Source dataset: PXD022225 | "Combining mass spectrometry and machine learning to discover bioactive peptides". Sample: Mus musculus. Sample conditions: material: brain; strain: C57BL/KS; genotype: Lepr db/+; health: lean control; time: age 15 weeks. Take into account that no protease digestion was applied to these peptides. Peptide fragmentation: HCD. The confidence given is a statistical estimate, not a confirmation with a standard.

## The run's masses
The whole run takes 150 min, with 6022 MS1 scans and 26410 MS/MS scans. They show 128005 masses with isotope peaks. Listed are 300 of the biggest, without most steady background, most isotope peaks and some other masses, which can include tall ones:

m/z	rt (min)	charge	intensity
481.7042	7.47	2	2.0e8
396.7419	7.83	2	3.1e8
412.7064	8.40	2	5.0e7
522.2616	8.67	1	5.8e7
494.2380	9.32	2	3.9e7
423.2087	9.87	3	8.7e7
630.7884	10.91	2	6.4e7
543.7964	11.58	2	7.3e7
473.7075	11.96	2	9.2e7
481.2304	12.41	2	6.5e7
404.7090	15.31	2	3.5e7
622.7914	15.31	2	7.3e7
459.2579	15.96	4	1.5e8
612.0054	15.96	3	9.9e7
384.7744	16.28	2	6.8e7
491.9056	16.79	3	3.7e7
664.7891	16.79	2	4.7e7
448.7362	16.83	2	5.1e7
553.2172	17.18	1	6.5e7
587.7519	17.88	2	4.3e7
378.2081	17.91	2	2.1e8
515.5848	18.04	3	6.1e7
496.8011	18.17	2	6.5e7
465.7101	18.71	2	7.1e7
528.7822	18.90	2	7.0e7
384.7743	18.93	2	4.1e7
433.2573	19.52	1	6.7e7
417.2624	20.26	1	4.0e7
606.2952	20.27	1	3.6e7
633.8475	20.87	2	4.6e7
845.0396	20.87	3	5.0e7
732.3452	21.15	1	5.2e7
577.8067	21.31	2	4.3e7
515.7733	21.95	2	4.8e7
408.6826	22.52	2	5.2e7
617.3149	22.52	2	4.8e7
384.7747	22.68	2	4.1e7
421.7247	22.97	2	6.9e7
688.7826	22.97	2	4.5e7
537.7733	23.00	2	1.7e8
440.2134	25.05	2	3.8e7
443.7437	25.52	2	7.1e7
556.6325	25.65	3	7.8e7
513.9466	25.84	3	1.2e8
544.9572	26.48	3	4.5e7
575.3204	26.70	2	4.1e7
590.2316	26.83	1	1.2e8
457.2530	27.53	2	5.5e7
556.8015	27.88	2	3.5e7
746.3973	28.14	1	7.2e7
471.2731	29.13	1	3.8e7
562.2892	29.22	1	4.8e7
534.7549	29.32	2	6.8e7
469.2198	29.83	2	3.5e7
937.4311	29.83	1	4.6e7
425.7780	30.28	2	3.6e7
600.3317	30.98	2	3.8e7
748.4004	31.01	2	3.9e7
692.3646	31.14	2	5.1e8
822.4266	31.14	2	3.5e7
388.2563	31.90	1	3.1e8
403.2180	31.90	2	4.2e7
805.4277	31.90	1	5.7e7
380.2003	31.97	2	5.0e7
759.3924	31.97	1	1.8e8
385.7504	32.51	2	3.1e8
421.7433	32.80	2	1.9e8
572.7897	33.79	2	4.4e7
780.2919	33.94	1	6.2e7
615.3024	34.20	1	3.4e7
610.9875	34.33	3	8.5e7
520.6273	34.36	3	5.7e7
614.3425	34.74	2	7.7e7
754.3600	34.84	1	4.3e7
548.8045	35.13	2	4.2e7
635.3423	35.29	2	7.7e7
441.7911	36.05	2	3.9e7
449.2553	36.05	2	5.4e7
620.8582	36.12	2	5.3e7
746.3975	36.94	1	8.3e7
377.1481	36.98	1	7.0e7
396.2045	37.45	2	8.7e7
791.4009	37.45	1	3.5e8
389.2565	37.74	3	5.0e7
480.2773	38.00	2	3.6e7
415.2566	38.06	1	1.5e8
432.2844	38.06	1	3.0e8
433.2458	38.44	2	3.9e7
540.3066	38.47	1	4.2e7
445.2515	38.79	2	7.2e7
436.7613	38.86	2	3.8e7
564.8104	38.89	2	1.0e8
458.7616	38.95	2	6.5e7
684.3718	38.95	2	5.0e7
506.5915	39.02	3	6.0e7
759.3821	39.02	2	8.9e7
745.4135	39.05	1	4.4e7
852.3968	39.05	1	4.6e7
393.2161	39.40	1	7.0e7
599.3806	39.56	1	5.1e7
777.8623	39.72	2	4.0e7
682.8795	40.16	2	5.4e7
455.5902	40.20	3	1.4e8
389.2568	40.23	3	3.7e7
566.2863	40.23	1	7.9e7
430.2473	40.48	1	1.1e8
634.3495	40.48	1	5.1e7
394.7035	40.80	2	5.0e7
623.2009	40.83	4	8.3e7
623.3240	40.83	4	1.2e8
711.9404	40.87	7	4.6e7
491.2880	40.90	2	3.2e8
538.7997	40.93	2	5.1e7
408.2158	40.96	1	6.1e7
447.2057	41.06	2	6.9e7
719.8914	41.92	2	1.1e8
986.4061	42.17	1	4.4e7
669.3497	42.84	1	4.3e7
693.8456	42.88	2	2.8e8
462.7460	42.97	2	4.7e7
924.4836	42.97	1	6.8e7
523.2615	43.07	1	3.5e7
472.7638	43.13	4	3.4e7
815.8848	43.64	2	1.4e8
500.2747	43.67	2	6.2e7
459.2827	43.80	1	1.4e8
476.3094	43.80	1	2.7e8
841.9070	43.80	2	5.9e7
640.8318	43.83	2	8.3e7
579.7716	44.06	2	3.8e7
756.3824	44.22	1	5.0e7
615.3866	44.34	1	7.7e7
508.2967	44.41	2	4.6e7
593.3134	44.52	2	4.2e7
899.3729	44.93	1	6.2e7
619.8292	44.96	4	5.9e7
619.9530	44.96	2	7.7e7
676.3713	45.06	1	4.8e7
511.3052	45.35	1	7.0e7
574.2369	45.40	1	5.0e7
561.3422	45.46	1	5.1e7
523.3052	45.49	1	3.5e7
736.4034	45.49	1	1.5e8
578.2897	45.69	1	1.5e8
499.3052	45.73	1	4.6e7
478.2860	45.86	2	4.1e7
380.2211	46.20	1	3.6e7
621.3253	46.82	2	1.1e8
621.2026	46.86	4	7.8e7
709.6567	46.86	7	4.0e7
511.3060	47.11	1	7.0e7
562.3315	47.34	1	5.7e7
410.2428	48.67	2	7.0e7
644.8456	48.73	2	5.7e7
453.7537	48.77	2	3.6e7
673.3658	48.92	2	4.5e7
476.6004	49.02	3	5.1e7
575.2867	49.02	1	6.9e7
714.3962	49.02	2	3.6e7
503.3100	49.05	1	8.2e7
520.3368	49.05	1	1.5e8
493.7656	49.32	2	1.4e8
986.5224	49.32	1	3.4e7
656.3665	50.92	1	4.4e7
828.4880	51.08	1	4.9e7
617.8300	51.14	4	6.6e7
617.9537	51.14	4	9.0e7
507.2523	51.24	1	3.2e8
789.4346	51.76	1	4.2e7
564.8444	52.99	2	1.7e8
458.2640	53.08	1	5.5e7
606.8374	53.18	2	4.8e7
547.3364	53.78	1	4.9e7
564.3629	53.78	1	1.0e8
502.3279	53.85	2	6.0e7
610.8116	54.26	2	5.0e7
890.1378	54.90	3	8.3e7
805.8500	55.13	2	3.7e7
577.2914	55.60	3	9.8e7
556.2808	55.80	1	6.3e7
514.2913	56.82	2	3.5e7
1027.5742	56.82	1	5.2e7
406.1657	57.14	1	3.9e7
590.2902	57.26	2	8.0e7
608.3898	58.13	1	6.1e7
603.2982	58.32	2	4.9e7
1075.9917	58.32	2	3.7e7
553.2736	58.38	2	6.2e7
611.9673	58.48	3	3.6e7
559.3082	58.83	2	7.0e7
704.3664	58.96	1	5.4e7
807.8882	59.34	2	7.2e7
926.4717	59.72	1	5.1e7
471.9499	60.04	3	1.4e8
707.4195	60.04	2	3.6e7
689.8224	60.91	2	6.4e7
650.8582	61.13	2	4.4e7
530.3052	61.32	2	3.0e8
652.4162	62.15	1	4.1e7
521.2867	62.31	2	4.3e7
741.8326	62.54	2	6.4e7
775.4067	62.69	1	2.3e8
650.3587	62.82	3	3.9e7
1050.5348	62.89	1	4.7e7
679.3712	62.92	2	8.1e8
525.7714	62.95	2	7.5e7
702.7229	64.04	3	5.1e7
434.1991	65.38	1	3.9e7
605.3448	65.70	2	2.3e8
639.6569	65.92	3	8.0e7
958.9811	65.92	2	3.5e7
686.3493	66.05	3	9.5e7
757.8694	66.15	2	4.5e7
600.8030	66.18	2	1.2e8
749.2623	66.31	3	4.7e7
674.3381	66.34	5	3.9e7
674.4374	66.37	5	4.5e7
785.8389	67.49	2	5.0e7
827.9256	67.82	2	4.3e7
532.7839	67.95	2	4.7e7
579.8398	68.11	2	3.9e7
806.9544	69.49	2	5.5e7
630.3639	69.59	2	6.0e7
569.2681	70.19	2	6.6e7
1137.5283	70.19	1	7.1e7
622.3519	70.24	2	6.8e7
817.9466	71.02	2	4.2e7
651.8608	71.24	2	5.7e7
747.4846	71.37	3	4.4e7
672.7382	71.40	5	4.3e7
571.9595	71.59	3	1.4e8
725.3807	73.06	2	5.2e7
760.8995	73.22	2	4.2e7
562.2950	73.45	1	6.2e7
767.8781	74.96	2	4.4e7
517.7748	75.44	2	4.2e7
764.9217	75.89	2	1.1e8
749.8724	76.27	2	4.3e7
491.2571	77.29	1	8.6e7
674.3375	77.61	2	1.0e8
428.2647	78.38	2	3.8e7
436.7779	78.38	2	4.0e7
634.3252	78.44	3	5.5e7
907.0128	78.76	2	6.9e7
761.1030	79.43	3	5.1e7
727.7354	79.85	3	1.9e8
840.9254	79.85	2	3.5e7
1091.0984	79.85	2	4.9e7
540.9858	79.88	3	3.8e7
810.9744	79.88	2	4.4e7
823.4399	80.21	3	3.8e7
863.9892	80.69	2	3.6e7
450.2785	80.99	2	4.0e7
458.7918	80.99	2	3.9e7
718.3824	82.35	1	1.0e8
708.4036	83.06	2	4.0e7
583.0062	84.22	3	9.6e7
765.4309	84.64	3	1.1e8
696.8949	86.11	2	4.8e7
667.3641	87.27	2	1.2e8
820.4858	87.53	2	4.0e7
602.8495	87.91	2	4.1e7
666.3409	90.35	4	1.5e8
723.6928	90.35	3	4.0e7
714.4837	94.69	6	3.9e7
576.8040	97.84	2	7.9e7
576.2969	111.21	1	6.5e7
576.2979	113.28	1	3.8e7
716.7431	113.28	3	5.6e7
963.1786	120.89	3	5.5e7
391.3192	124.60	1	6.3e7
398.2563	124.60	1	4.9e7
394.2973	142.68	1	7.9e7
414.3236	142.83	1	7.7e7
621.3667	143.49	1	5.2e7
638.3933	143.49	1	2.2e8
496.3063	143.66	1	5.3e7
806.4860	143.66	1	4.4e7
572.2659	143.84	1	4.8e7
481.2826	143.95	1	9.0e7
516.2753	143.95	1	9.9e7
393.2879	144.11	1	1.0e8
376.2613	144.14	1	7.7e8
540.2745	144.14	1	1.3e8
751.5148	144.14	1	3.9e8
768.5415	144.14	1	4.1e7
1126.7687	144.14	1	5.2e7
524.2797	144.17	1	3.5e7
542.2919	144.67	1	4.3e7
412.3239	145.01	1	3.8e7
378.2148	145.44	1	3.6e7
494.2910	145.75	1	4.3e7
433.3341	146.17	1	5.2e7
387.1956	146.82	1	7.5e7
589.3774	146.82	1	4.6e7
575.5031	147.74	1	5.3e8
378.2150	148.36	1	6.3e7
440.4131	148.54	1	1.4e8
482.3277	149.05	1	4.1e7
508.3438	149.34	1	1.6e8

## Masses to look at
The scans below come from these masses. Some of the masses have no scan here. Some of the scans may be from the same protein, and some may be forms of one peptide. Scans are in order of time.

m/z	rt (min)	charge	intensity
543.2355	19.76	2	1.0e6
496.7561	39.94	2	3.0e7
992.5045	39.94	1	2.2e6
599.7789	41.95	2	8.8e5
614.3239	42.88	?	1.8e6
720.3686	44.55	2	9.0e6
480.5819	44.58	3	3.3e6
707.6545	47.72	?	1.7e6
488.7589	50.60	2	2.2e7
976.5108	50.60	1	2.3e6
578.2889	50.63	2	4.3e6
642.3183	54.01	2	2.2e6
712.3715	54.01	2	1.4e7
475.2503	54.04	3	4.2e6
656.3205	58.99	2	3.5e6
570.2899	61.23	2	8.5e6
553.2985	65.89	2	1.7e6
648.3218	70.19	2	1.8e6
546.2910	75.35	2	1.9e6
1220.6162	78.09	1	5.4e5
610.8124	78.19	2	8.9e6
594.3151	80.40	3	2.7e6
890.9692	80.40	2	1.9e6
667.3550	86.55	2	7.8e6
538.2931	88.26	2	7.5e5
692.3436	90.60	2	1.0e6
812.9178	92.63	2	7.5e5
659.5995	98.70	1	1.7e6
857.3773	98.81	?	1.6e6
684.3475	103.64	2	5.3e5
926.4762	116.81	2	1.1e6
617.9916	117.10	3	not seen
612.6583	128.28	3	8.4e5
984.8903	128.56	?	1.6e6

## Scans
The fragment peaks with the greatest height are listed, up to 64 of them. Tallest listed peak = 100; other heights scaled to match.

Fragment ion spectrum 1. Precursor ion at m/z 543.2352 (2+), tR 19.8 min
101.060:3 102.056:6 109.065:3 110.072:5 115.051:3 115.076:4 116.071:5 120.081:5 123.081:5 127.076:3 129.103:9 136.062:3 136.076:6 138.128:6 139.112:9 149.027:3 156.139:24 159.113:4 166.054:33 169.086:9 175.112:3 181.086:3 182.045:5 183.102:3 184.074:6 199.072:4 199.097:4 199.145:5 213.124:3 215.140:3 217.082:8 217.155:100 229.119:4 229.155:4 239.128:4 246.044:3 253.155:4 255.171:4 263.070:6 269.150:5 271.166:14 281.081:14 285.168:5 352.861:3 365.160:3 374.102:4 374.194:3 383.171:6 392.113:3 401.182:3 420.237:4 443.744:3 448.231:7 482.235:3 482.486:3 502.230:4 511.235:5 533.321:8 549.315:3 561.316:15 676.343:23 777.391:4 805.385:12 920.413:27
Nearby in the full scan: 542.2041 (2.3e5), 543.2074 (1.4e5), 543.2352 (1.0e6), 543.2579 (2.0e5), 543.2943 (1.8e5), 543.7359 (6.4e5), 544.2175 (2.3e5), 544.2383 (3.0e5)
Potential peptides:
1. RQYLDEDM[+15.9949] 99%
From: Secretogranin-2 (Scg2, Q03517)
Annotated peaks:
- y1, 166.05
- b7, 920.41
- b5, 676.34
- b4, 561.32
- y2, 281.08
- b6, 805.39
- a4, 533.32
- y2-CH4SO, 217.08
- b3, 448.23
- imm. Y, 136.08
- y2-H2O, 263.07
- imm. E, 102.06
- precursor-CH4SO 2+, 511.24
- b2, 285.17
- a6, 777.39
- a3, 420.24
- y3-H2O, 392.11

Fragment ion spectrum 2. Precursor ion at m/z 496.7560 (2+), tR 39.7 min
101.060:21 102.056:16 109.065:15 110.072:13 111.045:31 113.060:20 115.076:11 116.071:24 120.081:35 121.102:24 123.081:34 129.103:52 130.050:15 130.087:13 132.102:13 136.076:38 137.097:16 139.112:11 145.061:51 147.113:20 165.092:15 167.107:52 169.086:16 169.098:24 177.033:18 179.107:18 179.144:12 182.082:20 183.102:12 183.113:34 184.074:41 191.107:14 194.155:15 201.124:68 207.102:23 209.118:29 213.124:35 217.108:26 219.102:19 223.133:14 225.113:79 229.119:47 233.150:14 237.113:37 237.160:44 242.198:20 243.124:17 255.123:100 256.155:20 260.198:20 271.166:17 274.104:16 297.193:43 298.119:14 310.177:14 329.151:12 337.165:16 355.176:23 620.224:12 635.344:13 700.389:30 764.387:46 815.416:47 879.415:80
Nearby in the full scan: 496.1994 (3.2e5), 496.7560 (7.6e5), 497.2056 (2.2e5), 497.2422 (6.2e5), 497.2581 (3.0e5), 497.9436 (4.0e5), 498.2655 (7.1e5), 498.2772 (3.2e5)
Potential peptides:
1. LDEDM[+15.9949]LLK 99%
From: Secretogranin-2 (Scg2, Q03517)
Annotated peaks:
- y7, 879.42
- a2, 201.12
- y1-H2O, 129.10
- b2, 229.12
- y7-CH4SO, 815.42
- y6, 764.39
- y6-CH4SO, 700.39
- y1, 147.11
- y2, 260.20
- imm. E, 102.06
- y5, 635.34
- y1-NH3, 130.09
- b5, 620.22

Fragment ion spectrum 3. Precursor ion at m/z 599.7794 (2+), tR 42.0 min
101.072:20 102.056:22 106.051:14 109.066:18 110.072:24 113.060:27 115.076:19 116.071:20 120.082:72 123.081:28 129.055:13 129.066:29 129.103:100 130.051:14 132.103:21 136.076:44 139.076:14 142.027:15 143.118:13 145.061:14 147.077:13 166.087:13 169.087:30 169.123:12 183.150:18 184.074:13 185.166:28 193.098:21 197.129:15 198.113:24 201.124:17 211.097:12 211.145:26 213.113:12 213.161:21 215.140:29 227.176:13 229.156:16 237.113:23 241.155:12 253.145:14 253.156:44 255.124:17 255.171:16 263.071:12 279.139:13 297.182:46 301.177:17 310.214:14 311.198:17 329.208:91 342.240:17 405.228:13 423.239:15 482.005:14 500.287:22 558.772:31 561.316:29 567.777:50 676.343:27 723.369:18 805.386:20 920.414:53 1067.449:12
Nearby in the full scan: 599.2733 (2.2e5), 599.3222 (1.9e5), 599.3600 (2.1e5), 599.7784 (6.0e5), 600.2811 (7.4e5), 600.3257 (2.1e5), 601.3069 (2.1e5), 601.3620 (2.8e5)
Compared with scan 1, this peptide measures about 113.09 Da heavier. Recurring here: that scan's b4, b5, b6 and b7. Moved by the same mass: that scan's y1 to 279.14 (y2 here).
Potential peptides:
1. RQYLDEDM[+15.9949]L 90%
From: Secretogranin-2 (Scg2, Q03517)
Annotated peaks:
- b7, 920.41
- precursor-CH4SO 2+, 567.78
- imm. Y, 136.08
- b4, 561.32
- y2-CH4SO, 215.14
- b5, 676.34
- imm. E, 102.06
- y1, 132.10
- b6, 805.39
- imm. Q, 101.07
- y2, 279.14
- b8, 1067.45

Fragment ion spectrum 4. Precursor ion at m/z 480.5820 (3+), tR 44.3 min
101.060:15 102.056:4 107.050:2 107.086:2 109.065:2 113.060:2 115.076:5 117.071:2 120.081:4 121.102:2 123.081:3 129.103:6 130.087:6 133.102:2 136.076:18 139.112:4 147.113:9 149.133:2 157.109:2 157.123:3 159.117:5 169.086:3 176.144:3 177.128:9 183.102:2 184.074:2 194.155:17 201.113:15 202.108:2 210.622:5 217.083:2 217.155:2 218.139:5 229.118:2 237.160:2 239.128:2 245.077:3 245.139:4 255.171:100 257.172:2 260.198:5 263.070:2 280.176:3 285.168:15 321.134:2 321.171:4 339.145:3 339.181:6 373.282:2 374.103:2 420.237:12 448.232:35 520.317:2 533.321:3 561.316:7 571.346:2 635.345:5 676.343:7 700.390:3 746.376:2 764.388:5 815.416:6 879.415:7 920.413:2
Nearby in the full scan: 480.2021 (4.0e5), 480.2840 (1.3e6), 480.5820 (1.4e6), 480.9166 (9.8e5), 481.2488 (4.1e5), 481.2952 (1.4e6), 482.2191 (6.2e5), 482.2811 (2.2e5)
Compared with scan 3, this peptide measures about 241.18 Da heavier. Shared peaks include that scan's b4, b5 and b7. Shifted by that mass: scan 3's y1 to 373.28 (y3 here), y2 to 520.32 (y4 here).
Potential peptides:
1. RQYLDEDM[+15.9949]LLK 99%
From: Secretogranin-2 (Scg2, Q03517)
Annotated peaks:
- b3, 448.23
- imm. Y, 136.08
- b2, 285.17
- a3, 420.24
- y1, 147.11
- y7, 879.42
- b5, 676.34
- b4, 561.32
- y1-NH3, 130.09
- y1-H2O, 129.10
- y7-CH4SO, 815.42
- y6, 764.39
- y5, 635.35
- y2, 260.20
- imm. E, 102.06
- a4, 533.32
- y6-CH4SO, 700.39
- y4, 520.32
- y3, 373.28
- a2, 257.17
- y5-CH4SO, 571.35
- y6-H2O, 746.38
- b7, 920.41

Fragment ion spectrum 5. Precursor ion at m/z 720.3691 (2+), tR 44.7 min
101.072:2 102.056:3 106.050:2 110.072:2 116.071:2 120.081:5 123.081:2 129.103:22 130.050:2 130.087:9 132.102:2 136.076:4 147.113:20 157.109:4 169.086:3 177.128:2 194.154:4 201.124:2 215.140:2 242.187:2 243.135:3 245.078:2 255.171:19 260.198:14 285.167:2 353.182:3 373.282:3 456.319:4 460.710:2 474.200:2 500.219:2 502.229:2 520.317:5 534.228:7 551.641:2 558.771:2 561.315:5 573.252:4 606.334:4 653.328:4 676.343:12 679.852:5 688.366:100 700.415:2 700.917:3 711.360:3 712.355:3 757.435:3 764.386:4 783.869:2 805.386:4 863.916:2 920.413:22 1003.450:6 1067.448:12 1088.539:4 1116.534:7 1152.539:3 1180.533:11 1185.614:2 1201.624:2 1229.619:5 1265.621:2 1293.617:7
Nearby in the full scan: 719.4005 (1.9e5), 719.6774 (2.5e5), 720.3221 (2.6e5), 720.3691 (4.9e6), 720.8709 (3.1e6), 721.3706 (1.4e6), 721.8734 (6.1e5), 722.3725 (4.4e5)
Same neutral mass as scan 4, at another charge and at about the same time. The peaks in common include that scan's b4, b5, b7, y1, y2, y3, y4 and y6.
Potential peptides:
1. RQYLDEDM[+15.9949]LLK 99%
From: Secretogranin-2 (Scg2, Q03517)
Annotated peaks:
- precursor-CH4SO 2+, 688.37
- y1-H2O, 129.10
- b7, 920.41
- y1, 147.11
- y2, 260.20
- b5, 676.34
- b8, 1067.45
- b9, 1180.53
- y1-NH3, 130.09
- b10, 1293.62
- b9-CH4SO, 1116.53
- b8 2+, 534.23
- b8-CH4SO, 1003.45
- b10-CH4SO, 1229.62
- y4, 520.32
- b4, 561.32
- y6, 764.39
- imm. Y, 136.08
- b6, 805.39
- y4-CH4SO, 456.32
- precursor-H2O 2+, 711.36
- a9, 1152.54
- y3, 373.28
- imm. E, 102.06
- y10-H2O, 1265.62
- b2, 285.17
- b7 2+, 460.71
- y2-H2O, 242.19
- imm. Q, 101.07

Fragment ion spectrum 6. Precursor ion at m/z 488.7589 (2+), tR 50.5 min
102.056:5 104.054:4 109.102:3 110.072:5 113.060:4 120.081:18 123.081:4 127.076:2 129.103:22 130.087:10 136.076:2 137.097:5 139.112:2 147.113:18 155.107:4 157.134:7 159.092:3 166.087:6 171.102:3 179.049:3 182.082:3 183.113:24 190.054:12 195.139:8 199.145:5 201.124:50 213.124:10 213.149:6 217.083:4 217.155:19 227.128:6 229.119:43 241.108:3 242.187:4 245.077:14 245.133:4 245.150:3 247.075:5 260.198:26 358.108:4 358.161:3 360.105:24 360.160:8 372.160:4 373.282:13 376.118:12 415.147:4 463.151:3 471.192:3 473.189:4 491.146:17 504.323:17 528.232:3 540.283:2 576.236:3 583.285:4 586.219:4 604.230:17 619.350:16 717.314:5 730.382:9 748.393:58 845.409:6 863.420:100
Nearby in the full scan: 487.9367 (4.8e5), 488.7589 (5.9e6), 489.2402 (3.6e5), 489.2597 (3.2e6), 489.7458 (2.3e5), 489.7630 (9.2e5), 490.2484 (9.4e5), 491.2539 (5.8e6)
Against scan 2, this peptide measures about 15.99 Da lighter. Shared peaks include that scan's b2, y1 and y2. Shifted by that mass: scan 2's b5 to 604.23, y5 to 619.35, y6 to 748.39, y7 to 863.42.
Potential peptides:
1. LDEDMLLK 99%
From: Secretogranin-2 (Scg2, Q03517)
Annotated peaks:
- y7, 863.42
- y6, 748.39
- a2, 201.12
- b2, 229.12
- y2, 260.20
- int DED, 360.11
- y1-H2O, 129.10
- y1, 147.11
- int DEDM, 491.15
- b5, 604.23
- y4, 504.32
- y5, 619.35
- int DE, 245.08
- y3, 373.28
- int EDM, 376.12
- y1-NH3, 130.09
- y6-H2O, 730.38
- int DML, 360.16
- y7-H2O, 845.41
- imm. E, 102.06
- b6, 717.31
- int DM, 247.08
- int EDM-H2O, 358.11
- y2-H2O, 242.19
- b5-H2O, 586.22
- int DE-CO, 217.08
- b4, 473.19
- imm. M, 104.05
- int ML, 245.13
- a5, 576.24
- b3, 358.16

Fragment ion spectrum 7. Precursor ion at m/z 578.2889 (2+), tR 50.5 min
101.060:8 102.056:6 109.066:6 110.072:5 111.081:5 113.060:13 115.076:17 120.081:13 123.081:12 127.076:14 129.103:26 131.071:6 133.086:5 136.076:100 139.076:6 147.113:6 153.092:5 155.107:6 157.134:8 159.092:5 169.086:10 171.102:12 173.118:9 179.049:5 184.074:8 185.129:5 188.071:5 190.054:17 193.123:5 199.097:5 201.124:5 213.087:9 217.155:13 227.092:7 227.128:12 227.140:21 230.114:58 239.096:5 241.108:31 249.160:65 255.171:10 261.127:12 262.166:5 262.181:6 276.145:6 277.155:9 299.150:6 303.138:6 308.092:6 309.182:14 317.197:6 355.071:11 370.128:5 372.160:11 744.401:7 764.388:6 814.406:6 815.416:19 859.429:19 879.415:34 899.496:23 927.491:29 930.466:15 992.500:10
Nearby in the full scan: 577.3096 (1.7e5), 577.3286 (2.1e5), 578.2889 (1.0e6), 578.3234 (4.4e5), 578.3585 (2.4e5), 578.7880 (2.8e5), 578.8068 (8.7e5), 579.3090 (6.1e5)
Against scan 2, the neutral mass is about 163.07 Da heavier. Shared peaks include that scan's y1, y6 and y7.
Potential peptides:
1. YLDEDM[+15.9949]LLK 98%
From: Secretogranin-2 (Scg2, Q03517)
Annotated peaks:
- imm. Y, 136.08
- a2, 249.16
- y7, 879.42
- y1-H2O, 129.10
- y7-CH4SO, 815.42
- y8, 992.50
- b2, 277.16
- imm. E, 102.06
- y1, 147.11
- y6, 764.39

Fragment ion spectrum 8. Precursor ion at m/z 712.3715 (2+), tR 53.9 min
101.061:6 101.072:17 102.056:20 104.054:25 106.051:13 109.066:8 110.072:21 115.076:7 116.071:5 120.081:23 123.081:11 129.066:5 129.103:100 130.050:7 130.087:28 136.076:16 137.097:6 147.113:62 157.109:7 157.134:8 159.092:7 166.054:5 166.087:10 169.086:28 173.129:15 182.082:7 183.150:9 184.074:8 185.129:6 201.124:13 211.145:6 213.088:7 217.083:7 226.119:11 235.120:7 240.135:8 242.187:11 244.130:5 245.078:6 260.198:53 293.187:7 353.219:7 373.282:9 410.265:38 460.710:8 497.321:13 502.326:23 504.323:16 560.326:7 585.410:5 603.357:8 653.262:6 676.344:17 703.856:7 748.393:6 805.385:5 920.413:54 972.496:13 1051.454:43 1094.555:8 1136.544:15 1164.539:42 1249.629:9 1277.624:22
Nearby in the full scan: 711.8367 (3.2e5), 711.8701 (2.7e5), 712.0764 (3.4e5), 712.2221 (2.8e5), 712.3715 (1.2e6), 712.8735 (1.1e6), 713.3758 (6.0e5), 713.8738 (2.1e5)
Against scan 5, the neutral mass is about 16.00 Da lighter. The peaks in common include that scan's b5, b6, b7, b7 2+, y1, y2 and y3. Shifted by that mass: that scan's b8 to 1051.45, b9 to 1164.54, b10 to 1277.62, y4 to 504.32, y6 to 748.39.
Potential peptides:
1. RQYLDEDMLLK 99%
From: Secretogranin-2 (Scg2, Q03517)
Annotated peaks:
- y1-H2O, 129.10
- y1, 147.11
- b7, 920.41
- y2, 260.20
- b8, 1051.45
- b9, 1164.54
- y1-NH3, 130.09
- imm. M, 104.05
- b10, 1277.62
- imm. E, 102.06
- imm. Q, 101.07
- b5, 676.34
- imm. Y, 136.08
- y4, 504.32
- a9, 1136.54
- y2-H2O, 242.19
- y3, 373.28
- y10-H2O, 1249.63
- b7 2+, 460.71
- int DE-CO, 217.08
- precursor-NH3 2+, 703.86
- int DE, 245.08
- y6, 748.39
- b6, 805.39

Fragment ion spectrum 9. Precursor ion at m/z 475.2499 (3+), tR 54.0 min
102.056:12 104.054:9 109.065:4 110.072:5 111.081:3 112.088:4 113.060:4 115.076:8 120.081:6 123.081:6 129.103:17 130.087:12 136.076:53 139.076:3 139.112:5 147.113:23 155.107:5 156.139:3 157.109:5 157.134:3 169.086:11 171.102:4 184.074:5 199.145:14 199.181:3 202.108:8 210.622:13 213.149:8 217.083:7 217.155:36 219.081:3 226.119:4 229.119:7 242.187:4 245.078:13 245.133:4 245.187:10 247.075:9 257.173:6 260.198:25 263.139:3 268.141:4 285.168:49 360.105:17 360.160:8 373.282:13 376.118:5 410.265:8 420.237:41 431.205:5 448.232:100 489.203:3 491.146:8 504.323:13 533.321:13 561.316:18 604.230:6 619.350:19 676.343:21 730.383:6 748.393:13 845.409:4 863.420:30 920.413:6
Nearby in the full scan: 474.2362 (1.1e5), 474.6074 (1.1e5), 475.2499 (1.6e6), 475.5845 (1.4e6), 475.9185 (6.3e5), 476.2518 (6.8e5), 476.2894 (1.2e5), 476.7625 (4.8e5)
Same neutral mass as scan 8, in a different charge state and at about the same time. Recurring here: that scan's b5, b7, y1, y2, y3, y4 and y6.
Potential peptides:
1. RQYLDEDMLLK 99%
From: Secretogranin-2 (Scg2, Q03517)
Annotated peaks:
- b3, 448.23
- imm. Y, 136.08
- b2, 285.17
- a3, 420.24
- y7, 863.42
- y2, 260.20
- y1, 147.11
- b5, 676.34
- y5, 619.35
- b4, 561.32
- int DED, 360.11
- y1-H2O, 129.10
- y6, 748.39
- y3, 373.28
- int DE, 245.08
- a4, 533.32
- y4, 504.32
- imm. E, 102.06
- y1-NH3, 130.09
- int DM, 247.08
- imm. M, 104.05
- int DEDM, 491.15
- int DML, 360.16
- int LD, 229.12
- int DE-CO, 217.08
- b7, 920.41
- y6-H2O, 730.38
- a2, 257.17
- int EDM, 376.12
- b3-NH3, 431.21
- int ML, 245.13
- y7-H2O, 845.41
- imm. R-NH3, 112.09
- y2-H2O, 242.19
- b2-NH3, 268.14
- int DM-CO, 219.08
- int EDML, 489.20

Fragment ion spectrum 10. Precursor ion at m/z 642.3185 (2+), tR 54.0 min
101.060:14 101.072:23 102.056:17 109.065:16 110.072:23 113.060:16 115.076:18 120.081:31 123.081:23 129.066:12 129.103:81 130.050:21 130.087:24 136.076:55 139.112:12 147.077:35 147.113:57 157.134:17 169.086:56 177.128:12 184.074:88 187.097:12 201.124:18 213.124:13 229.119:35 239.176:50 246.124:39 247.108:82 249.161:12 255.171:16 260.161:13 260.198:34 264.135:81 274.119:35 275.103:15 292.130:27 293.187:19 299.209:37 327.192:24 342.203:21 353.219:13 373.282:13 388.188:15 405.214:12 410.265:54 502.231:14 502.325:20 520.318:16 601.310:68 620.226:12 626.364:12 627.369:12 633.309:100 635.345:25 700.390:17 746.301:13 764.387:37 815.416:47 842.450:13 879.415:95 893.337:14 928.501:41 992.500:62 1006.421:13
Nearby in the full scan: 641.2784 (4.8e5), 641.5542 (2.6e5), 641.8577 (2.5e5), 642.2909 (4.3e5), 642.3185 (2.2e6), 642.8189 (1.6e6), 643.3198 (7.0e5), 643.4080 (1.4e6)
Against scan 7, this peptide measures about 128.06 Da heavier. Recurring here: that scan's y1, y6, y7 and y8. Moved by the same mass: that scan's b2 to 405.21 (b3 here).
Potential peptides:
1. QYLDEDM[+15.9949]LLK 99%
From: Secretogranin-2 (Scg2, Q03517)
Annotated peaks:
- precursor-H2O 2+, 633.31
- y7, 879.42
- y1-H2O, 129.10
- a2, 264.14
- y8, 992.50
- y1, 147.11
- imm. Y, 136.08
- y7-CH4SO, 815.42
- y8-CH4SO, 928.50
- y6, 764.39
- b2-H2O, 274.12
- y2, 260.20
- b2, 292.13
- y5, 635.35
- y1-NH3, 130.09
- a1, 101.07
- y6-CH4SO, 700.39
- imm. E, 102.06
- y4, 520.32
- b2-NH3, 275.10
- b3-NH3, 388.19
- b7-H2O, 893.34
- b4-H2O, 502.23
- b6-H2O, 746.30
- y3, 373.28
- b8-H2O, 1006.42
- b3, 405.21

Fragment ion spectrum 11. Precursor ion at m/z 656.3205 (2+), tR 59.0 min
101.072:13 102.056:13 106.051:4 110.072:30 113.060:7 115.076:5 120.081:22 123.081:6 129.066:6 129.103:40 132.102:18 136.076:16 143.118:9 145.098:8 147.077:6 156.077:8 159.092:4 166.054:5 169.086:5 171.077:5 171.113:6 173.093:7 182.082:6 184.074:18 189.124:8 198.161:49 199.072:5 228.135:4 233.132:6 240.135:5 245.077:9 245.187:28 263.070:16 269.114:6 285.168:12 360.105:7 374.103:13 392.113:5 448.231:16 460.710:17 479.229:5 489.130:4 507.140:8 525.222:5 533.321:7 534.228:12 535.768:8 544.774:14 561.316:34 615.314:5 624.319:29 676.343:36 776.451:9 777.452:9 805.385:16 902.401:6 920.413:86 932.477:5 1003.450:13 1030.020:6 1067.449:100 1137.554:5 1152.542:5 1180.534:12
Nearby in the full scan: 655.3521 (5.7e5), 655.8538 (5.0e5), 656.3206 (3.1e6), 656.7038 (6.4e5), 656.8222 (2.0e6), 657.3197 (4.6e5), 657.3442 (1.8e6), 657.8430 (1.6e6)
Compared with scan 3, the neutral mass is about 113.08 Da heavier. The peaks in common include that scan's b4, b5, b6, b7, b8 and y1.
Potential peptides:
1. RQYLDEDM[+15.9949]LL 99%
From: Secretogranin-2 (Scg2, Q03517)
Annotated peaks:
- b8, 1067.45
- b7, 920.41
- b5, 676.34
- b4, 561.32
- precursor-CH4SO 2+, 624.32
- y2, 245.19
- y1, 132.10
- b7 2+, 460.71
- b6, 805.39
- imm. Y, 136.08
- int DM[+15.9949], 263.07
- b3, 448.23
- b8-CH4SO, 1003.45
- imm. E, 102.06
- imm. Q, 101.07
- int EDM[+15.9949]-H2O, 374.10
- b2, 285.17
- b9, 1180.53
- b8 2+, 534.23
- int DE, 245.08
- int DEDM[+15.9949], 507.14
- int DED, 360.11
- a4, 533.32
- b7-H2O, 902.40
- b8-H2O 2+, 525.22
- a9, 1152.54
- int EDM[+15.9949], 392.11

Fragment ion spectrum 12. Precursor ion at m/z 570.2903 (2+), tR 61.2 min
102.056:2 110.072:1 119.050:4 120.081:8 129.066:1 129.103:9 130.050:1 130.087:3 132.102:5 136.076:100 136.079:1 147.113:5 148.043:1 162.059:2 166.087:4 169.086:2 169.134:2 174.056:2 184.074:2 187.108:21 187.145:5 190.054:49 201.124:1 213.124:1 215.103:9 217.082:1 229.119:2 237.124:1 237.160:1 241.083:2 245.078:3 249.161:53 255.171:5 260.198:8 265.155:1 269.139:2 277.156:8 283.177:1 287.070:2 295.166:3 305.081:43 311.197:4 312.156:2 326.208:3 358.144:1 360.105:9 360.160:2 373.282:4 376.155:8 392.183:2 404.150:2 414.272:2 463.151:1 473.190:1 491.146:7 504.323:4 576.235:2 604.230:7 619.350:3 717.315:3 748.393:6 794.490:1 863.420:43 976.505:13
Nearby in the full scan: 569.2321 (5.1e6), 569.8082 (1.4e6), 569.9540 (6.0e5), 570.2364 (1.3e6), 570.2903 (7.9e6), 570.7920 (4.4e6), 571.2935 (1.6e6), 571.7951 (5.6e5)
Relative to scan 7, this peptide measures about 16.00 Da lighter. Recurring here: scan 7's b2 and y1. Moved by the same mass: scan 7's y6 to 748.39, y7 to 863.42, y8 to 976.51.
Potential peptides:
1. YLDEDMLLK 99%
From: Secretogranin-2 (Scg2, Q03517)
Annotated peaks:
- imm. Y, 136.08
- a2, 249.16
- y7, 863.42
- y8, 976.51
- int DED, 360.11
- y1-H2O, 129.10
- b2, 277.16
- y2, 260.20
- int DEDM, 491.15
- y6, 748.39
- y1, 147.11
- y4, 504.32
- y3, 373.28
- int DE, 245.08
- y5, 619.35
- y1-NH3, 130.09
- imm. E, 102.06
- int DML, 360.16
- int LD, 229.12
- b3, 392.18
- int LD-CO, 201.12
- int DE-CO, 217.08
- int LDED, 473.19

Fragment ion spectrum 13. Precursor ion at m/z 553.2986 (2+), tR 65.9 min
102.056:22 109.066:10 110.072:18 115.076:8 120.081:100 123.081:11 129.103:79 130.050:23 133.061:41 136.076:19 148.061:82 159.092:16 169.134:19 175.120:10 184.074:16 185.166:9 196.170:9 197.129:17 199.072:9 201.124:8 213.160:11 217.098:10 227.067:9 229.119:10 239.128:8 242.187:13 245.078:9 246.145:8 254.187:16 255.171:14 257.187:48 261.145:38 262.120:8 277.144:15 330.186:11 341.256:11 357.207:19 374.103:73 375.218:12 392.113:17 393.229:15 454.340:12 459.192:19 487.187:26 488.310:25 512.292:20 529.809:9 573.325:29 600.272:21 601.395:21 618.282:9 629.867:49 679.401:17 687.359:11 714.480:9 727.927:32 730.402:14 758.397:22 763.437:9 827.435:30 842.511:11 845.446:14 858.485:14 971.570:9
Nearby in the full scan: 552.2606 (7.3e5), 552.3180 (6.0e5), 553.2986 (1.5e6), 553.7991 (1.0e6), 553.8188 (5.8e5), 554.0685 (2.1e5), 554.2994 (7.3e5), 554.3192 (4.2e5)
Potential peptides:
1. EDM[+15.9949]LLKVLE 98%
From: Secretogranin-2 (Scg2, Q03517)
Annotated peaks:
- y1, 148.06
- b3-H2O, 374.10
- y2, 261.15
- b7-H2O, 827.44
- b4-H2O, 487.19
- y4, 488.31
- y1-H2O, 130.05
- a1, 102.06
- y5, 601.40
- b5-H2O, 600.27
- b3, 392.11
- b7, 845.45
- int LLKV, 454.34
- int LKV, 341.26
- b5, 618.28
- b2-H2O, 227.07
- y6, 714.48
- b2, 245.08

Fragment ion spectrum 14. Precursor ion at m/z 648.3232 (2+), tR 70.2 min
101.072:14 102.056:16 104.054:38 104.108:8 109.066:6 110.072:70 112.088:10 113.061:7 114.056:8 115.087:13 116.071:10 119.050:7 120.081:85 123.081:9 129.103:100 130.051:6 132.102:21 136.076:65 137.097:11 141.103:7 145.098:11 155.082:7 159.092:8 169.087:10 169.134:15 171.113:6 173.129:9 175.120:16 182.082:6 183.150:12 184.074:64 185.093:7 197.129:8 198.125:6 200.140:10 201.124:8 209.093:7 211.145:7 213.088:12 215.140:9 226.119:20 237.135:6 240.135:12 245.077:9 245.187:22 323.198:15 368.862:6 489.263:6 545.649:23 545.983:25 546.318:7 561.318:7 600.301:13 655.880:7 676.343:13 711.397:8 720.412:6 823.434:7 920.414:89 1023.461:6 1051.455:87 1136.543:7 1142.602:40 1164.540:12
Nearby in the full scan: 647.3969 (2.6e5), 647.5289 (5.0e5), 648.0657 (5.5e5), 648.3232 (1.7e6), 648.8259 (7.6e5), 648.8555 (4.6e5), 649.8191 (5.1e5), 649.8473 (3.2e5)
Compared with scan 11, this peptide measures about 15.99 Da lighter. The peaks in common include that scan's b4, b5, b7, y1 and y2. Moved by the same mass: scan 11's b8 to 1051.46, b9 to 1164.54.
Potential peptides:
1. RQYLDEDMLL 99%
From: Secretogranin-2 (Scg2, Q03517)
Annotated peaks:
- b7, 920.41
- b8, 1051.46
- imm. Y, 136.08
- imm. M, 104.05
- y2, 245.19
- y1, 132.10
- imm. E, 102.06
- imm. Q, 101.07
- b5, 676.34
- b9, 1164.54
- imm. R-NH3, 112.09
- b4, 561.32
- a9, 1136.54
- a8, 1023.46

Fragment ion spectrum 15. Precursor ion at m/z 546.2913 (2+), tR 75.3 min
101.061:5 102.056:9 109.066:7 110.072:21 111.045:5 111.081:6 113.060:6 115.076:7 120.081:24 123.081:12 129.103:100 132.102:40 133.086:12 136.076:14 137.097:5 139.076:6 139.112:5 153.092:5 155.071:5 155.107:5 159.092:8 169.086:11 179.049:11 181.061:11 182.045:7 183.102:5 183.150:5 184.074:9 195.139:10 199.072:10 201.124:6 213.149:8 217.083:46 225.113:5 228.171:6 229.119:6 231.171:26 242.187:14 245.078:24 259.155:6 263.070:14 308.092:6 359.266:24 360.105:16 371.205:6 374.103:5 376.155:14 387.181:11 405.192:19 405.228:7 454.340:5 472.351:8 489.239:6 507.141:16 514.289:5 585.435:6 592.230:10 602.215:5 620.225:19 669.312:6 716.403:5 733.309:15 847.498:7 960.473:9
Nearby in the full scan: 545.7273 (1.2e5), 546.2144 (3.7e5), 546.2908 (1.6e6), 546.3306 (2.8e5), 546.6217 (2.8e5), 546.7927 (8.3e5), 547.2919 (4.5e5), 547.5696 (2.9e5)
Potential peptides:
1. DEDM[+15.9949]LLKVL 99%
From: Secretogranin-2 (Scg2, Q03517)
Annotated peaks:
- a2, 217.08
- y1, 132.10
- y2, 231.17
- y3, 359.27
- b2, 245.08
- b5, 620.23
- b4, 507.14
- b3, 360.11
- b6, 733.31
- int DM[+15.9949]L, 376.16
- a5, 592.23
- imm. E, 102.06
- b8, 960.47
- y4, 472.35
- y7, 847.50
- int DM[+15.9949]LL, 489.24
- b6-CH4SO, 669.31
- y5, 585.44
- precursor-CH4SO 2+, 514.29
- y4-H2O, 454.34
- b5-H2O, 602.22

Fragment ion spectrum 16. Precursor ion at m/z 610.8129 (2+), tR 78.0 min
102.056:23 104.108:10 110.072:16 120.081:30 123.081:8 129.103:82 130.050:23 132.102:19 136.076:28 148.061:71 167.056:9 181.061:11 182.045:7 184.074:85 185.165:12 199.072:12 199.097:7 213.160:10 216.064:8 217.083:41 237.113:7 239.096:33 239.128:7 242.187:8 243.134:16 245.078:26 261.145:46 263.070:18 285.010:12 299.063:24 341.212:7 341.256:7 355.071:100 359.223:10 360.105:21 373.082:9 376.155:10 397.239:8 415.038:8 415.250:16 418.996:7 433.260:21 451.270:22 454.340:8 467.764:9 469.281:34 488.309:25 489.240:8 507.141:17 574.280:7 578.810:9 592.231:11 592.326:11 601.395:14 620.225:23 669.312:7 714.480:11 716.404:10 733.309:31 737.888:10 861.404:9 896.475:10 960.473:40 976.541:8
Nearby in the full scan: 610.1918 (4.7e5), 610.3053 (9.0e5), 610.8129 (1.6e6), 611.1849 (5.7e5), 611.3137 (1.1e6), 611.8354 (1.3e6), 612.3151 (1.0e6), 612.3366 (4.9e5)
Against scan 13, this peptide measures about 115.03 Da heavier. The peaks in common include that scan's y1, y2, y4, y5 and y6. Moved by the same mass: that scan's b2 to 360.11 (b3 here), b3 to 507.14 (b4 here), b5 to 733.31 (b6 here), b7 to 960.47 (b8 here).
Potential peptides:
1. DEDM[+15.9949]LLKVLE 99%
From: Secretogranin-2 (Scg2, Q03517)
Annotated peaks:
- y1, 148.06
- y2, 261.15
- a2, 217.08
- b8, 960.47
- b6, 733.31
- b2, 245.08
- y4, 488.31
- imm. E, 102.06
- b5, 620.23
- y1-H2O, 130.05
- b3, 360.11
- b4, 507.14
- y2-H2O, 243.13
- y5, 601.40
- a5, 592.23
- y6, 714.48
- b8-CH4SO, 896.48
- int DM[+15.9949]L, 376.16
- precursor-CH4SO 2+, 578.81
- b7, 861.40
- int DM[+15.9949]LL, 489.24
- int LLKV, 454.34
- y8, 976.54
- b6-CH4SO, 669.31
- int LKV, 341.26

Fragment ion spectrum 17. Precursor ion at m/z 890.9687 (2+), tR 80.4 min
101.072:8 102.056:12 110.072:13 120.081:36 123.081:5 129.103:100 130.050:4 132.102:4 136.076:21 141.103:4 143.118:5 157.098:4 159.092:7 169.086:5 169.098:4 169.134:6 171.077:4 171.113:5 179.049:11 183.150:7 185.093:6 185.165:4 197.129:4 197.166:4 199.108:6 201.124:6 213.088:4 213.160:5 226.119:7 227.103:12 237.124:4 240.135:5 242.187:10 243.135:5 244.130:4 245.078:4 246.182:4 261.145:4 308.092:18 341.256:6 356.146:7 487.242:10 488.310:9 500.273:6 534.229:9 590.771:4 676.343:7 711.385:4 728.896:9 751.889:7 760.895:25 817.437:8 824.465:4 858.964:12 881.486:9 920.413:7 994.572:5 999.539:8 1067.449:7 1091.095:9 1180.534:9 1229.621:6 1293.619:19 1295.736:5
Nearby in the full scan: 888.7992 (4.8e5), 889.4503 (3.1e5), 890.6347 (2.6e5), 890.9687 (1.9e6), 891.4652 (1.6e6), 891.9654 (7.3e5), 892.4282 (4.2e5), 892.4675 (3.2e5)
Relative to scan 4, the neutral mass is about 341.20 Da heavier. Shared peaks include scan 4's b5 and b7. Shifted by that mass: scan 4's y1 to 488.31 (y4 here).
Potential peptides:
1. RQYLDEDM[+15.9949]LLKVLE 99%
From: Secretogranin-2 (Scg2, Q03517)
Annotated peaks:
- b12 2+, 760.90
- imm. Y, 136.08
- b10, 1293.62
- precursor-CH4SO 2+, 858.96
- imm. E, 102.06
- b9, 1180.53
- b8 2+, 534.23
- y4, 488.31
- b13 2+, 817.44
- imm. Q, 101.07
- b5, 676.34
- b7, 920.41
- b12-H2O 2+, 751.89
- b8, 1067.45
- b10-CH4SO, 1229.62
- int LKV, 341.26
- y2-H2O, 243.14
- y2, 261.15
- b9 2+, 590.77
- y1-H2O, 130.05
Looks chimeric with: LRPTLNELGISTPEEL (2+, m/z 891.49): y1 132.10, y4 487.24, b7 824.47, b9 994.57, b12 1295.74

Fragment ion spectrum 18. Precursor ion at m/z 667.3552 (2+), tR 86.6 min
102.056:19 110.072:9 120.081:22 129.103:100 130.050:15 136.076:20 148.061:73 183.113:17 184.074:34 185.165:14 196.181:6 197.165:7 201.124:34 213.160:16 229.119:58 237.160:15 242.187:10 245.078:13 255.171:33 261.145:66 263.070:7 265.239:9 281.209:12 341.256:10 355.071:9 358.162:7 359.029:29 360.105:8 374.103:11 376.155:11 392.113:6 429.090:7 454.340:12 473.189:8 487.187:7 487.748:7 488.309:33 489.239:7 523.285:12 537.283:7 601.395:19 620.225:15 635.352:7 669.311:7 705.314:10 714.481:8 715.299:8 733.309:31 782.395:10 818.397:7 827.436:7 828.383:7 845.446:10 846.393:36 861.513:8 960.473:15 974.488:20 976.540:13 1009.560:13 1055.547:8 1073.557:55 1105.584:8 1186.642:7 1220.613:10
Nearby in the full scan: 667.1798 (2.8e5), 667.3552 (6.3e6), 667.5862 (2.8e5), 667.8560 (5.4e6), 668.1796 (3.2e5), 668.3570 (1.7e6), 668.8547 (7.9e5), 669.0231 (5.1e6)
Compared with scan 16, this peptide measures about 113.08 Da heavier. Shared peaks include that scan's y1, y2, y4, y5, y6 and y8. Shifted by that mass: scan 16's b2 to 358.16 (b3 here), b3 to 473.19 (b4 here), b4 to 620.23 (b5 here), b5 to 733.31 (b6 here), b6 to 846.39 (b7 here).
Potential peptides:
1. LDEDM[+15.9949]LLKVLE 99%
From: Secretogranin-2 (Scg2, Q03517)
Annotated peaks:
- y1, 148.06
- y2, 261.15
- b2, 229.12
- b9, 1073.56
- b7, 846.39
- a2, 201.12
- y4, 488.31
- b6, 733.31
- b8, 974.49
- imm. E, 102.06
- y5, 601.40
- int VL, 213.16
- y1-H2O, 130.05
- b5, 620.23
- int VL-CO, 185.17
- b9-CH4SO, 1009.56
- int DE, 245.08
- y8, 976.54
- int LLKV, 454.34
- int EDM[+15.9949]-H2O, 374.10
- int DM[+15.9949]L, 376.16
- y10, 1220.61
- int LKV, 341.26
- int LK, 242.19
- a6, 705.31
- b7-CH4SO, 782.40
- y7, 861.51
- b4, 473.19
- b9-H2O, 1055.55
- y9, 1105.58
- y6, 714.48
- b6-H2O, 715.30
- int DED, 360.11
- int DM[+15.9949]LL, 489.24
- b6-CH4SO, 669.31
- b3, 358.16
- a7, 818.40
- b8 2+, 487.75
- precursor-CH4SO 2+, 635.35
- b9 2+, 537.28
- b10, 1186.64
- int DM[+15.9949], 263.07
- b7-H2O, 828.38
- int EDM[+15.9949], 392.11

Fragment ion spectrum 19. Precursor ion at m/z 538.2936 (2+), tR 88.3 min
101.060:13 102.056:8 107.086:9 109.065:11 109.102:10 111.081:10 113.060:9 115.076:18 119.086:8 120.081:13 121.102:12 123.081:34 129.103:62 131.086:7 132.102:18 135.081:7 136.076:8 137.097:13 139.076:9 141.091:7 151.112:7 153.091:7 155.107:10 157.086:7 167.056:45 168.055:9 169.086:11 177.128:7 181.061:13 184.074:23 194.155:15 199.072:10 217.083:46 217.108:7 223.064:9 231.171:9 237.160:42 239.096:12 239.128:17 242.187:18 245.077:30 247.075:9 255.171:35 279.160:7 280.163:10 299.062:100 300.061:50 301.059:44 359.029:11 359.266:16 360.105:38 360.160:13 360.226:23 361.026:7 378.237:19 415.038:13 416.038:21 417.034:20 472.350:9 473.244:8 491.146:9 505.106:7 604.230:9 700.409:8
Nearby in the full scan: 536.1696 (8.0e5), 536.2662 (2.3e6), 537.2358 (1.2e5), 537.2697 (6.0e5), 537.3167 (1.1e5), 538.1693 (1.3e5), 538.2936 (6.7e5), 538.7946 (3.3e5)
Compared with scan 15, the neutral mass is about 16.00 Da lighter. Recurring here: that scan's b2, b3, y1, y2, y3 and y4. Shifted by that mass: that scan's b4 to 491.15, b5 to 604.23.
Potential peptides:
1. DEDMLLKVL 99%
From: Secretogranin-2 (Scg2, Q03517)
Annotated peaks:
- a2, 217.08
- b3, 360.11
- b2, 245.08
- y1, 132.10
- y3, 359.27
- b4, 491.15
- b5, 604.23
- y2, 231.17
- y4, 472.35
- imm. E, 102.06

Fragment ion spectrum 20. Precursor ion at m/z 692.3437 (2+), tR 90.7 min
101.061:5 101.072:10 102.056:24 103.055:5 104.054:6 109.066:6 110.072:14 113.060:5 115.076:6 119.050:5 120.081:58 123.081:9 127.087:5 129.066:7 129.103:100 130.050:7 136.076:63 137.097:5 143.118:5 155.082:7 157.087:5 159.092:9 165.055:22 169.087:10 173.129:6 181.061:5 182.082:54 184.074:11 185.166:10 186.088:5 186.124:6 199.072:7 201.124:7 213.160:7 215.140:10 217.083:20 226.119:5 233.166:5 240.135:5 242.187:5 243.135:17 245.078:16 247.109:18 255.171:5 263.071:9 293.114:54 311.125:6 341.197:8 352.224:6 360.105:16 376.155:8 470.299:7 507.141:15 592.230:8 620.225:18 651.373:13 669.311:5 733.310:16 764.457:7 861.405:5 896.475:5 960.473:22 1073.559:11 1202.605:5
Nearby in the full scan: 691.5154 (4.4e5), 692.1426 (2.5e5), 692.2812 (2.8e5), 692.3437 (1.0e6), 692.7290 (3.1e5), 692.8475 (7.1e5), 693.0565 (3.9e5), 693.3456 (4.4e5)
Against scan 16, this peptide measures about 163.06 Da heavier. The peaks in common include that scan's b2, b3, b4, b5, b6, b7 and b8. Shifted by that mass: scan 16's y1 to 311.13 (y2 here), y4 to 651.37 (y5 here), y5 to 764.46 (y6 here).
Potential peptides:
1. DEDM[+15.9949]LLKVLEY 99%
From: Secretogranin-2 (Scg2, Q03517)
Annotated peaks:
- imm. Y, 136.08
- y2-H2O, 293.11
- y1, 182.08
- imm. E, 102.06
- b8, 960.47
- a2, 217.08
- b5, 620.23
- b3, 360.11
- b6, 733.31
- b2, 245.08
- b4, 507.14
- y5, 651.37
- b9, 1073.56
- a5, 592.23
- int DM[+15.9949]L, 376.16
- y6, 764.46
- int KVLE, 470.30
- y2, 311.13
- imm. M, 104.05
- b8-CH4SO, 896.48
- b6-CH4SO, 669.31
- b7, 861.41
- b10, 1202.61

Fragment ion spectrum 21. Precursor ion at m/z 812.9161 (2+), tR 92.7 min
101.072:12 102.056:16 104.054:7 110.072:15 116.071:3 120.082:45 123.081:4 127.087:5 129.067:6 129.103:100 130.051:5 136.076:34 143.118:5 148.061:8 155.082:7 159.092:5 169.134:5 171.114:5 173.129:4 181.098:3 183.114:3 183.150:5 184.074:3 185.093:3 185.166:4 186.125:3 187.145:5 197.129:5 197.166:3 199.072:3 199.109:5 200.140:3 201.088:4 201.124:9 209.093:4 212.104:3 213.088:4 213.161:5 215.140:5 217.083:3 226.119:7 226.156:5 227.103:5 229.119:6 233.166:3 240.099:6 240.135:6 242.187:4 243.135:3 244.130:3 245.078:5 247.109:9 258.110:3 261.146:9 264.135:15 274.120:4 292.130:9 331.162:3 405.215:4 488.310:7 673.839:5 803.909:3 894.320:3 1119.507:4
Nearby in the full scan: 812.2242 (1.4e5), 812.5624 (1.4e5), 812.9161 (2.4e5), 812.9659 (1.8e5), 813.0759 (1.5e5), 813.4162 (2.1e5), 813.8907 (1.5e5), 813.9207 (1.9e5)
Relative to scan 18, the neutral mass is about 291.12 Da heavier. Recurring here: that scan's y1, y2 and y4.
Potential peptides:
1. QYLDEDM[+15.9949]LLKVLE 90%
From: Secretogranin-2 (Scg2, Q03517)
Annotated peaks:
- imm. Y, 136.08
- imm. E, 102.06
- a2, 264.14
- a1, 101.07
- y2, 261.15
- b2, 292.13
- y1, 148.06
- y4, 488.31
- imm. M, 104.05
- y1-H2O, 130.05
- b11-H2O 2+, 673.84
- b9-H2O, 1119.51
- b3, 405.22
- b2-H2O, 274.12
- y2-H2O, 243.14
- b7-NH3, 894.32
- precursor-H2O 2+, 803.91

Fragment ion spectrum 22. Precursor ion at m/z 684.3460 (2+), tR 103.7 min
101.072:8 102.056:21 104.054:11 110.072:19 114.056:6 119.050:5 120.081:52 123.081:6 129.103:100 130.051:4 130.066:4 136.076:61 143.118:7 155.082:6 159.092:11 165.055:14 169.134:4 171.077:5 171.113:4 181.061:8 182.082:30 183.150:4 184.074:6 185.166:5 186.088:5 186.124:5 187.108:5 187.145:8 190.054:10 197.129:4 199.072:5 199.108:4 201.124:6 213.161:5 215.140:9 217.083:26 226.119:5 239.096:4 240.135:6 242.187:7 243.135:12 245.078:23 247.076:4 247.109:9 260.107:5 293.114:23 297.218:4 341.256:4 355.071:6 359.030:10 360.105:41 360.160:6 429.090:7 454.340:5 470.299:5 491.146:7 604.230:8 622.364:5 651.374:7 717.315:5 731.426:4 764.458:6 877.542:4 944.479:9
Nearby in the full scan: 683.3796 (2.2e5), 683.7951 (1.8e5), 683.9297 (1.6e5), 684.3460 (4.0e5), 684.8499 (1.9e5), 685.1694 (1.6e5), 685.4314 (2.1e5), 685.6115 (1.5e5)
Relative to scan 20, the neutral mass is about 16.00 Da lighter. Shared peaks include that scan's b2, b3, y1, y5 and y6. Moved by the same mass: scan 20's b4 to 491.15, b5 to 604.23, b6 to 717.32, b8 to 944.48.
Potential peptides:
1. DEDMLLKVLEY 99%
From: Secretogranin-2 (Scg2, Q03517)
Annotated peaks:
- imm. Y, 136.08
- b3, 360.11
- y1, 182.08
- a2, 217.08
- b2, 245.08
- y2-H2O, 293.11
- imm. E, 102.06
- imm. M, 104.05
- b8, 944.48
- b5, 604.23
- b4, 491.15
- y5, 651.37
- y6, 764.46
- int DML, 360.16
- int LLKV, 454.34
- int KVLE, 470.30
- b6, 717.32
- y7, 877.54
- int LKV, 341.26

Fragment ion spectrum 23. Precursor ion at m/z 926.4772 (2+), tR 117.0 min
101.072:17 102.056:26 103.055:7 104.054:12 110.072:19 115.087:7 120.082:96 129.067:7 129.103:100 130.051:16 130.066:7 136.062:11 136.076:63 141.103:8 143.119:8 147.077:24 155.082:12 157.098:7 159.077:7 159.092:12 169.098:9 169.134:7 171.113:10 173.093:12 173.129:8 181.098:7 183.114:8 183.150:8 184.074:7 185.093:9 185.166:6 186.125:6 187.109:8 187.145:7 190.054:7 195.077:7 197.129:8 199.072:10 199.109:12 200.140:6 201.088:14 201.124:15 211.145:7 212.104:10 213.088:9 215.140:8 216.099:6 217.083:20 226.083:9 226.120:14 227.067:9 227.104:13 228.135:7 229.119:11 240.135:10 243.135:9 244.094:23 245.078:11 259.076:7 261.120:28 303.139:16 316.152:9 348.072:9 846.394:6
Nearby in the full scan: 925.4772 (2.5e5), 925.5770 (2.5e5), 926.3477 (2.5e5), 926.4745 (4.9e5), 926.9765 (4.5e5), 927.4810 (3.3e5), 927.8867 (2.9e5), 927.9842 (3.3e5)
Potential peptides:
1. LDEDM[+15.9949]LLKVLEYLNQ 90%
From: Secretogranin-2 (Scg2, Q03517)
Annotated peaks:
- imm. Y, 136.08
- y2, 261.12
- imm. E, 102.06
- y1, 147.08
- y2-NH3, 244.09
- imm. Q, 101.07
- y1-NH3, 130.05
- a2, 201.12
- imm. M, 104.05
- b2, 229.12
- y1-H2O, 129.07
- b7, 846.39

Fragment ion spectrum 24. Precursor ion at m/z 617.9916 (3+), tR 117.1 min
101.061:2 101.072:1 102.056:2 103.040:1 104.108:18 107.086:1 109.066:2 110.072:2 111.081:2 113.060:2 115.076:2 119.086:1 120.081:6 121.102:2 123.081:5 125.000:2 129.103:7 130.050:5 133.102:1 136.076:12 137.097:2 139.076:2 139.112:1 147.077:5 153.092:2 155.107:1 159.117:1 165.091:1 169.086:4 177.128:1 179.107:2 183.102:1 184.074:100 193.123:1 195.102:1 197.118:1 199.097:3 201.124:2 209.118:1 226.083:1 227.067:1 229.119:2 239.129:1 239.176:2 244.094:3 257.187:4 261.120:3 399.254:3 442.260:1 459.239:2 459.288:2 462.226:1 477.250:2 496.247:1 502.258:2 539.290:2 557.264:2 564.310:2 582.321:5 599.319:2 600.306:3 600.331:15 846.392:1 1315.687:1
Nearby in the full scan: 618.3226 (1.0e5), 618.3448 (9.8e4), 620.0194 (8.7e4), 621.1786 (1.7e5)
Same neutral mass as scan 23, at another charge and at about the same time. Shared peaks include scan 23's b2, b7, y1 and y2.
Potential peptides:
1. LDEDM[+15.9949]LLKVLEYLNQ 90%
From: Secretogranin-2 (Scg2, Q03517)
Annotated peaks:
- imm. Y, 136.08
- y1, 147.08
- y1-NH3, 130.05
- y2-NH3, 244.09
- y2, 261.12
- b2, 229.12
- a2, 201.12
- imm. E, 102.06
- b7, 846.39
- b11, 1315.69
- imm. Q, 101.07

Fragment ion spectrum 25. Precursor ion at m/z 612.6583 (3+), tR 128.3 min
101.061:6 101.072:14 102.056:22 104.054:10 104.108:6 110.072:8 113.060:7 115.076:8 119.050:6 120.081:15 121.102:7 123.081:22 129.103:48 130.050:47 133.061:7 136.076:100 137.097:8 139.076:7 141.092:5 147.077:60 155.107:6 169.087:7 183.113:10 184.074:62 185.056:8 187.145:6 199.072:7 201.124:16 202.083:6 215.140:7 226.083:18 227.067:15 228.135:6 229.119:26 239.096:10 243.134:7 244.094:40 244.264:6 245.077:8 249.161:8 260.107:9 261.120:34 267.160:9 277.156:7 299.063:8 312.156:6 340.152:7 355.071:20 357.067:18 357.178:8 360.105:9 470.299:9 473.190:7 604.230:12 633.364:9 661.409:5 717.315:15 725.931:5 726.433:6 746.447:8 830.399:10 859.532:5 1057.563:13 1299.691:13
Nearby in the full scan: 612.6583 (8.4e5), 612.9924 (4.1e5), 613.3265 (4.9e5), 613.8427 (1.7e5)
Relative to scan 23, the neutral mass is about 15.99 Da lighter. Shared peaks include scan 23's b2, y1 and y2. Moved by the same mass: that scan's b7 to 830.40.
Potential peptides:
1. LDEDMLLKVLEYLNQ 99%
From: Secretogranin-2 (Scg2, Q03517)
Annotated peaks:
- imm. Y, 136.08
- y1, 147.08
- y1-NH3, 130.05
- y2-NH3, 244.09
- y2, 261.12
- b2, 229.12
- imm. E, 102.06
- a2, 201.12
- b6, 717.32
- int DE-H2O, 227.07
- imm. Q, 101.07
- b11, 1299.69
- b9, 1057.56
- b5, 604.23
- b7, 830.40
- imm. M, 104.05
- int KVLE, 470.30
- int DED, 360.11
- int DE, 245.08
- y3-NH3, 357.18
- int YL-CO, 249.16
- b4, 473.19
- b3-H2O, 340.15
- int LE, 243.13
- int YL, 277.16
- int LE-CO, 215.14
- int LN, 228.14

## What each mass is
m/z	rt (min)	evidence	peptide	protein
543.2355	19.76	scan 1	RQYLDEDM[+15.9949]	Scg2
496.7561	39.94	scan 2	LDEDM[+15.9949]LLK	Scg2
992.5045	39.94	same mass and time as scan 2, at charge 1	LDEDM[+15.9949]LLK	Scg2
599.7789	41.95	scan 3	RQYLDEDM[+15.9949]L	Scg2
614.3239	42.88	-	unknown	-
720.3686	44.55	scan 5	RQYLDEDM[+15.9949]LLK	Scg2
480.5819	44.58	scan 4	RQYLDEDM[+15.9949]LLK	Scg2
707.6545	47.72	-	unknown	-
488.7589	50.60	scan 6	LDEDMLLK	Scg2
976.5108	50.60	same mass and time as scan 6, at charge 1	LDEDMLLK	Scg2
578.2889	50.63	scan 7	YLDEDM[+15.9949]LLK	Scg2
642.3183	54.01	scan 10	QYLDEDM[+15.9949]LLK	Scg2
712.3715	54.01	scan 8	RQYLDEDMLLK	Scg2
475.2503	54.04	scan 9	RQYLDEDMLLK	Scg2
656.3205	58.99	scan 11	RQYLDEDM[+15.9949]LL	Scg2
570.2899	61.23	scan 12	YLDEDMLLK	Scg2
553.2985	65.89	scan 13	EDM[+15.9949]LLKVLE	Scg2
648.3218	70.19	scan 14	RQYLDEDMLL	Scg2
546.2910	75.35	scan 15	DEDM[+15.9949]LLKVL	Scg2
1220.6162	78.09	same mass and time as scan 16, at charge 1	DEDM[+15.9949]LLKVLE	Scg2
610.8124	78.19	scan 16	DEDM[+15.9949]LLKVLE	Scg2
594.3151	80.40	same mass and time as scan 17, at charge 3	RQYLDEDM[+15.9949]LLKVLE	Scg2
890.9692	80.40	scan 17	RQYLDEDM[+15.9949]LLKVLE	Scg2
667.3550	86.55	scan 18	LDEDM[+15.9949]LLKVLE	Scg2
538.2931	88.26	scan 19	DEDMLLKVL	Scg2
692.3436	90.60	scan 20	DEDM[+15.9949]LLKVLEY	Scg2
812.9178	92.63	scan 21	QYLDEDM[+15.9949]LLKVLE	Scg2
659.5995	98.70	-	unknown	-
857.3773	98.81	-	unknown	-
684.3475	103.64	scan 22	DEDMLLKVLEY	Scg2
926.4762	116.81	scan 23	LDEDM[+15.9949]LLKVLEYLNQ	Scg2
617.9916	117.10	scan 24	LDEDM[+15.9949]LLKVLEYLNQ	Scg2
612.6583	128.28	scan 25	LDEDMLLKVLEYLNQ	Scg2
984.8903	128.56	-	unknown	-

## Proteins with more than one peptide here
- Scans 1, 2, 3, 4, 5, 6, 7, 8, 9, 10, 11, 12, 13, 14, 15, 16, 17, 18, 19, 20, 21, 22, 23, 24 and 25: 15 peptides of Secretogranin-2 (Scg2, Q03517). These scans cover residues 582-599 of its 617 residues.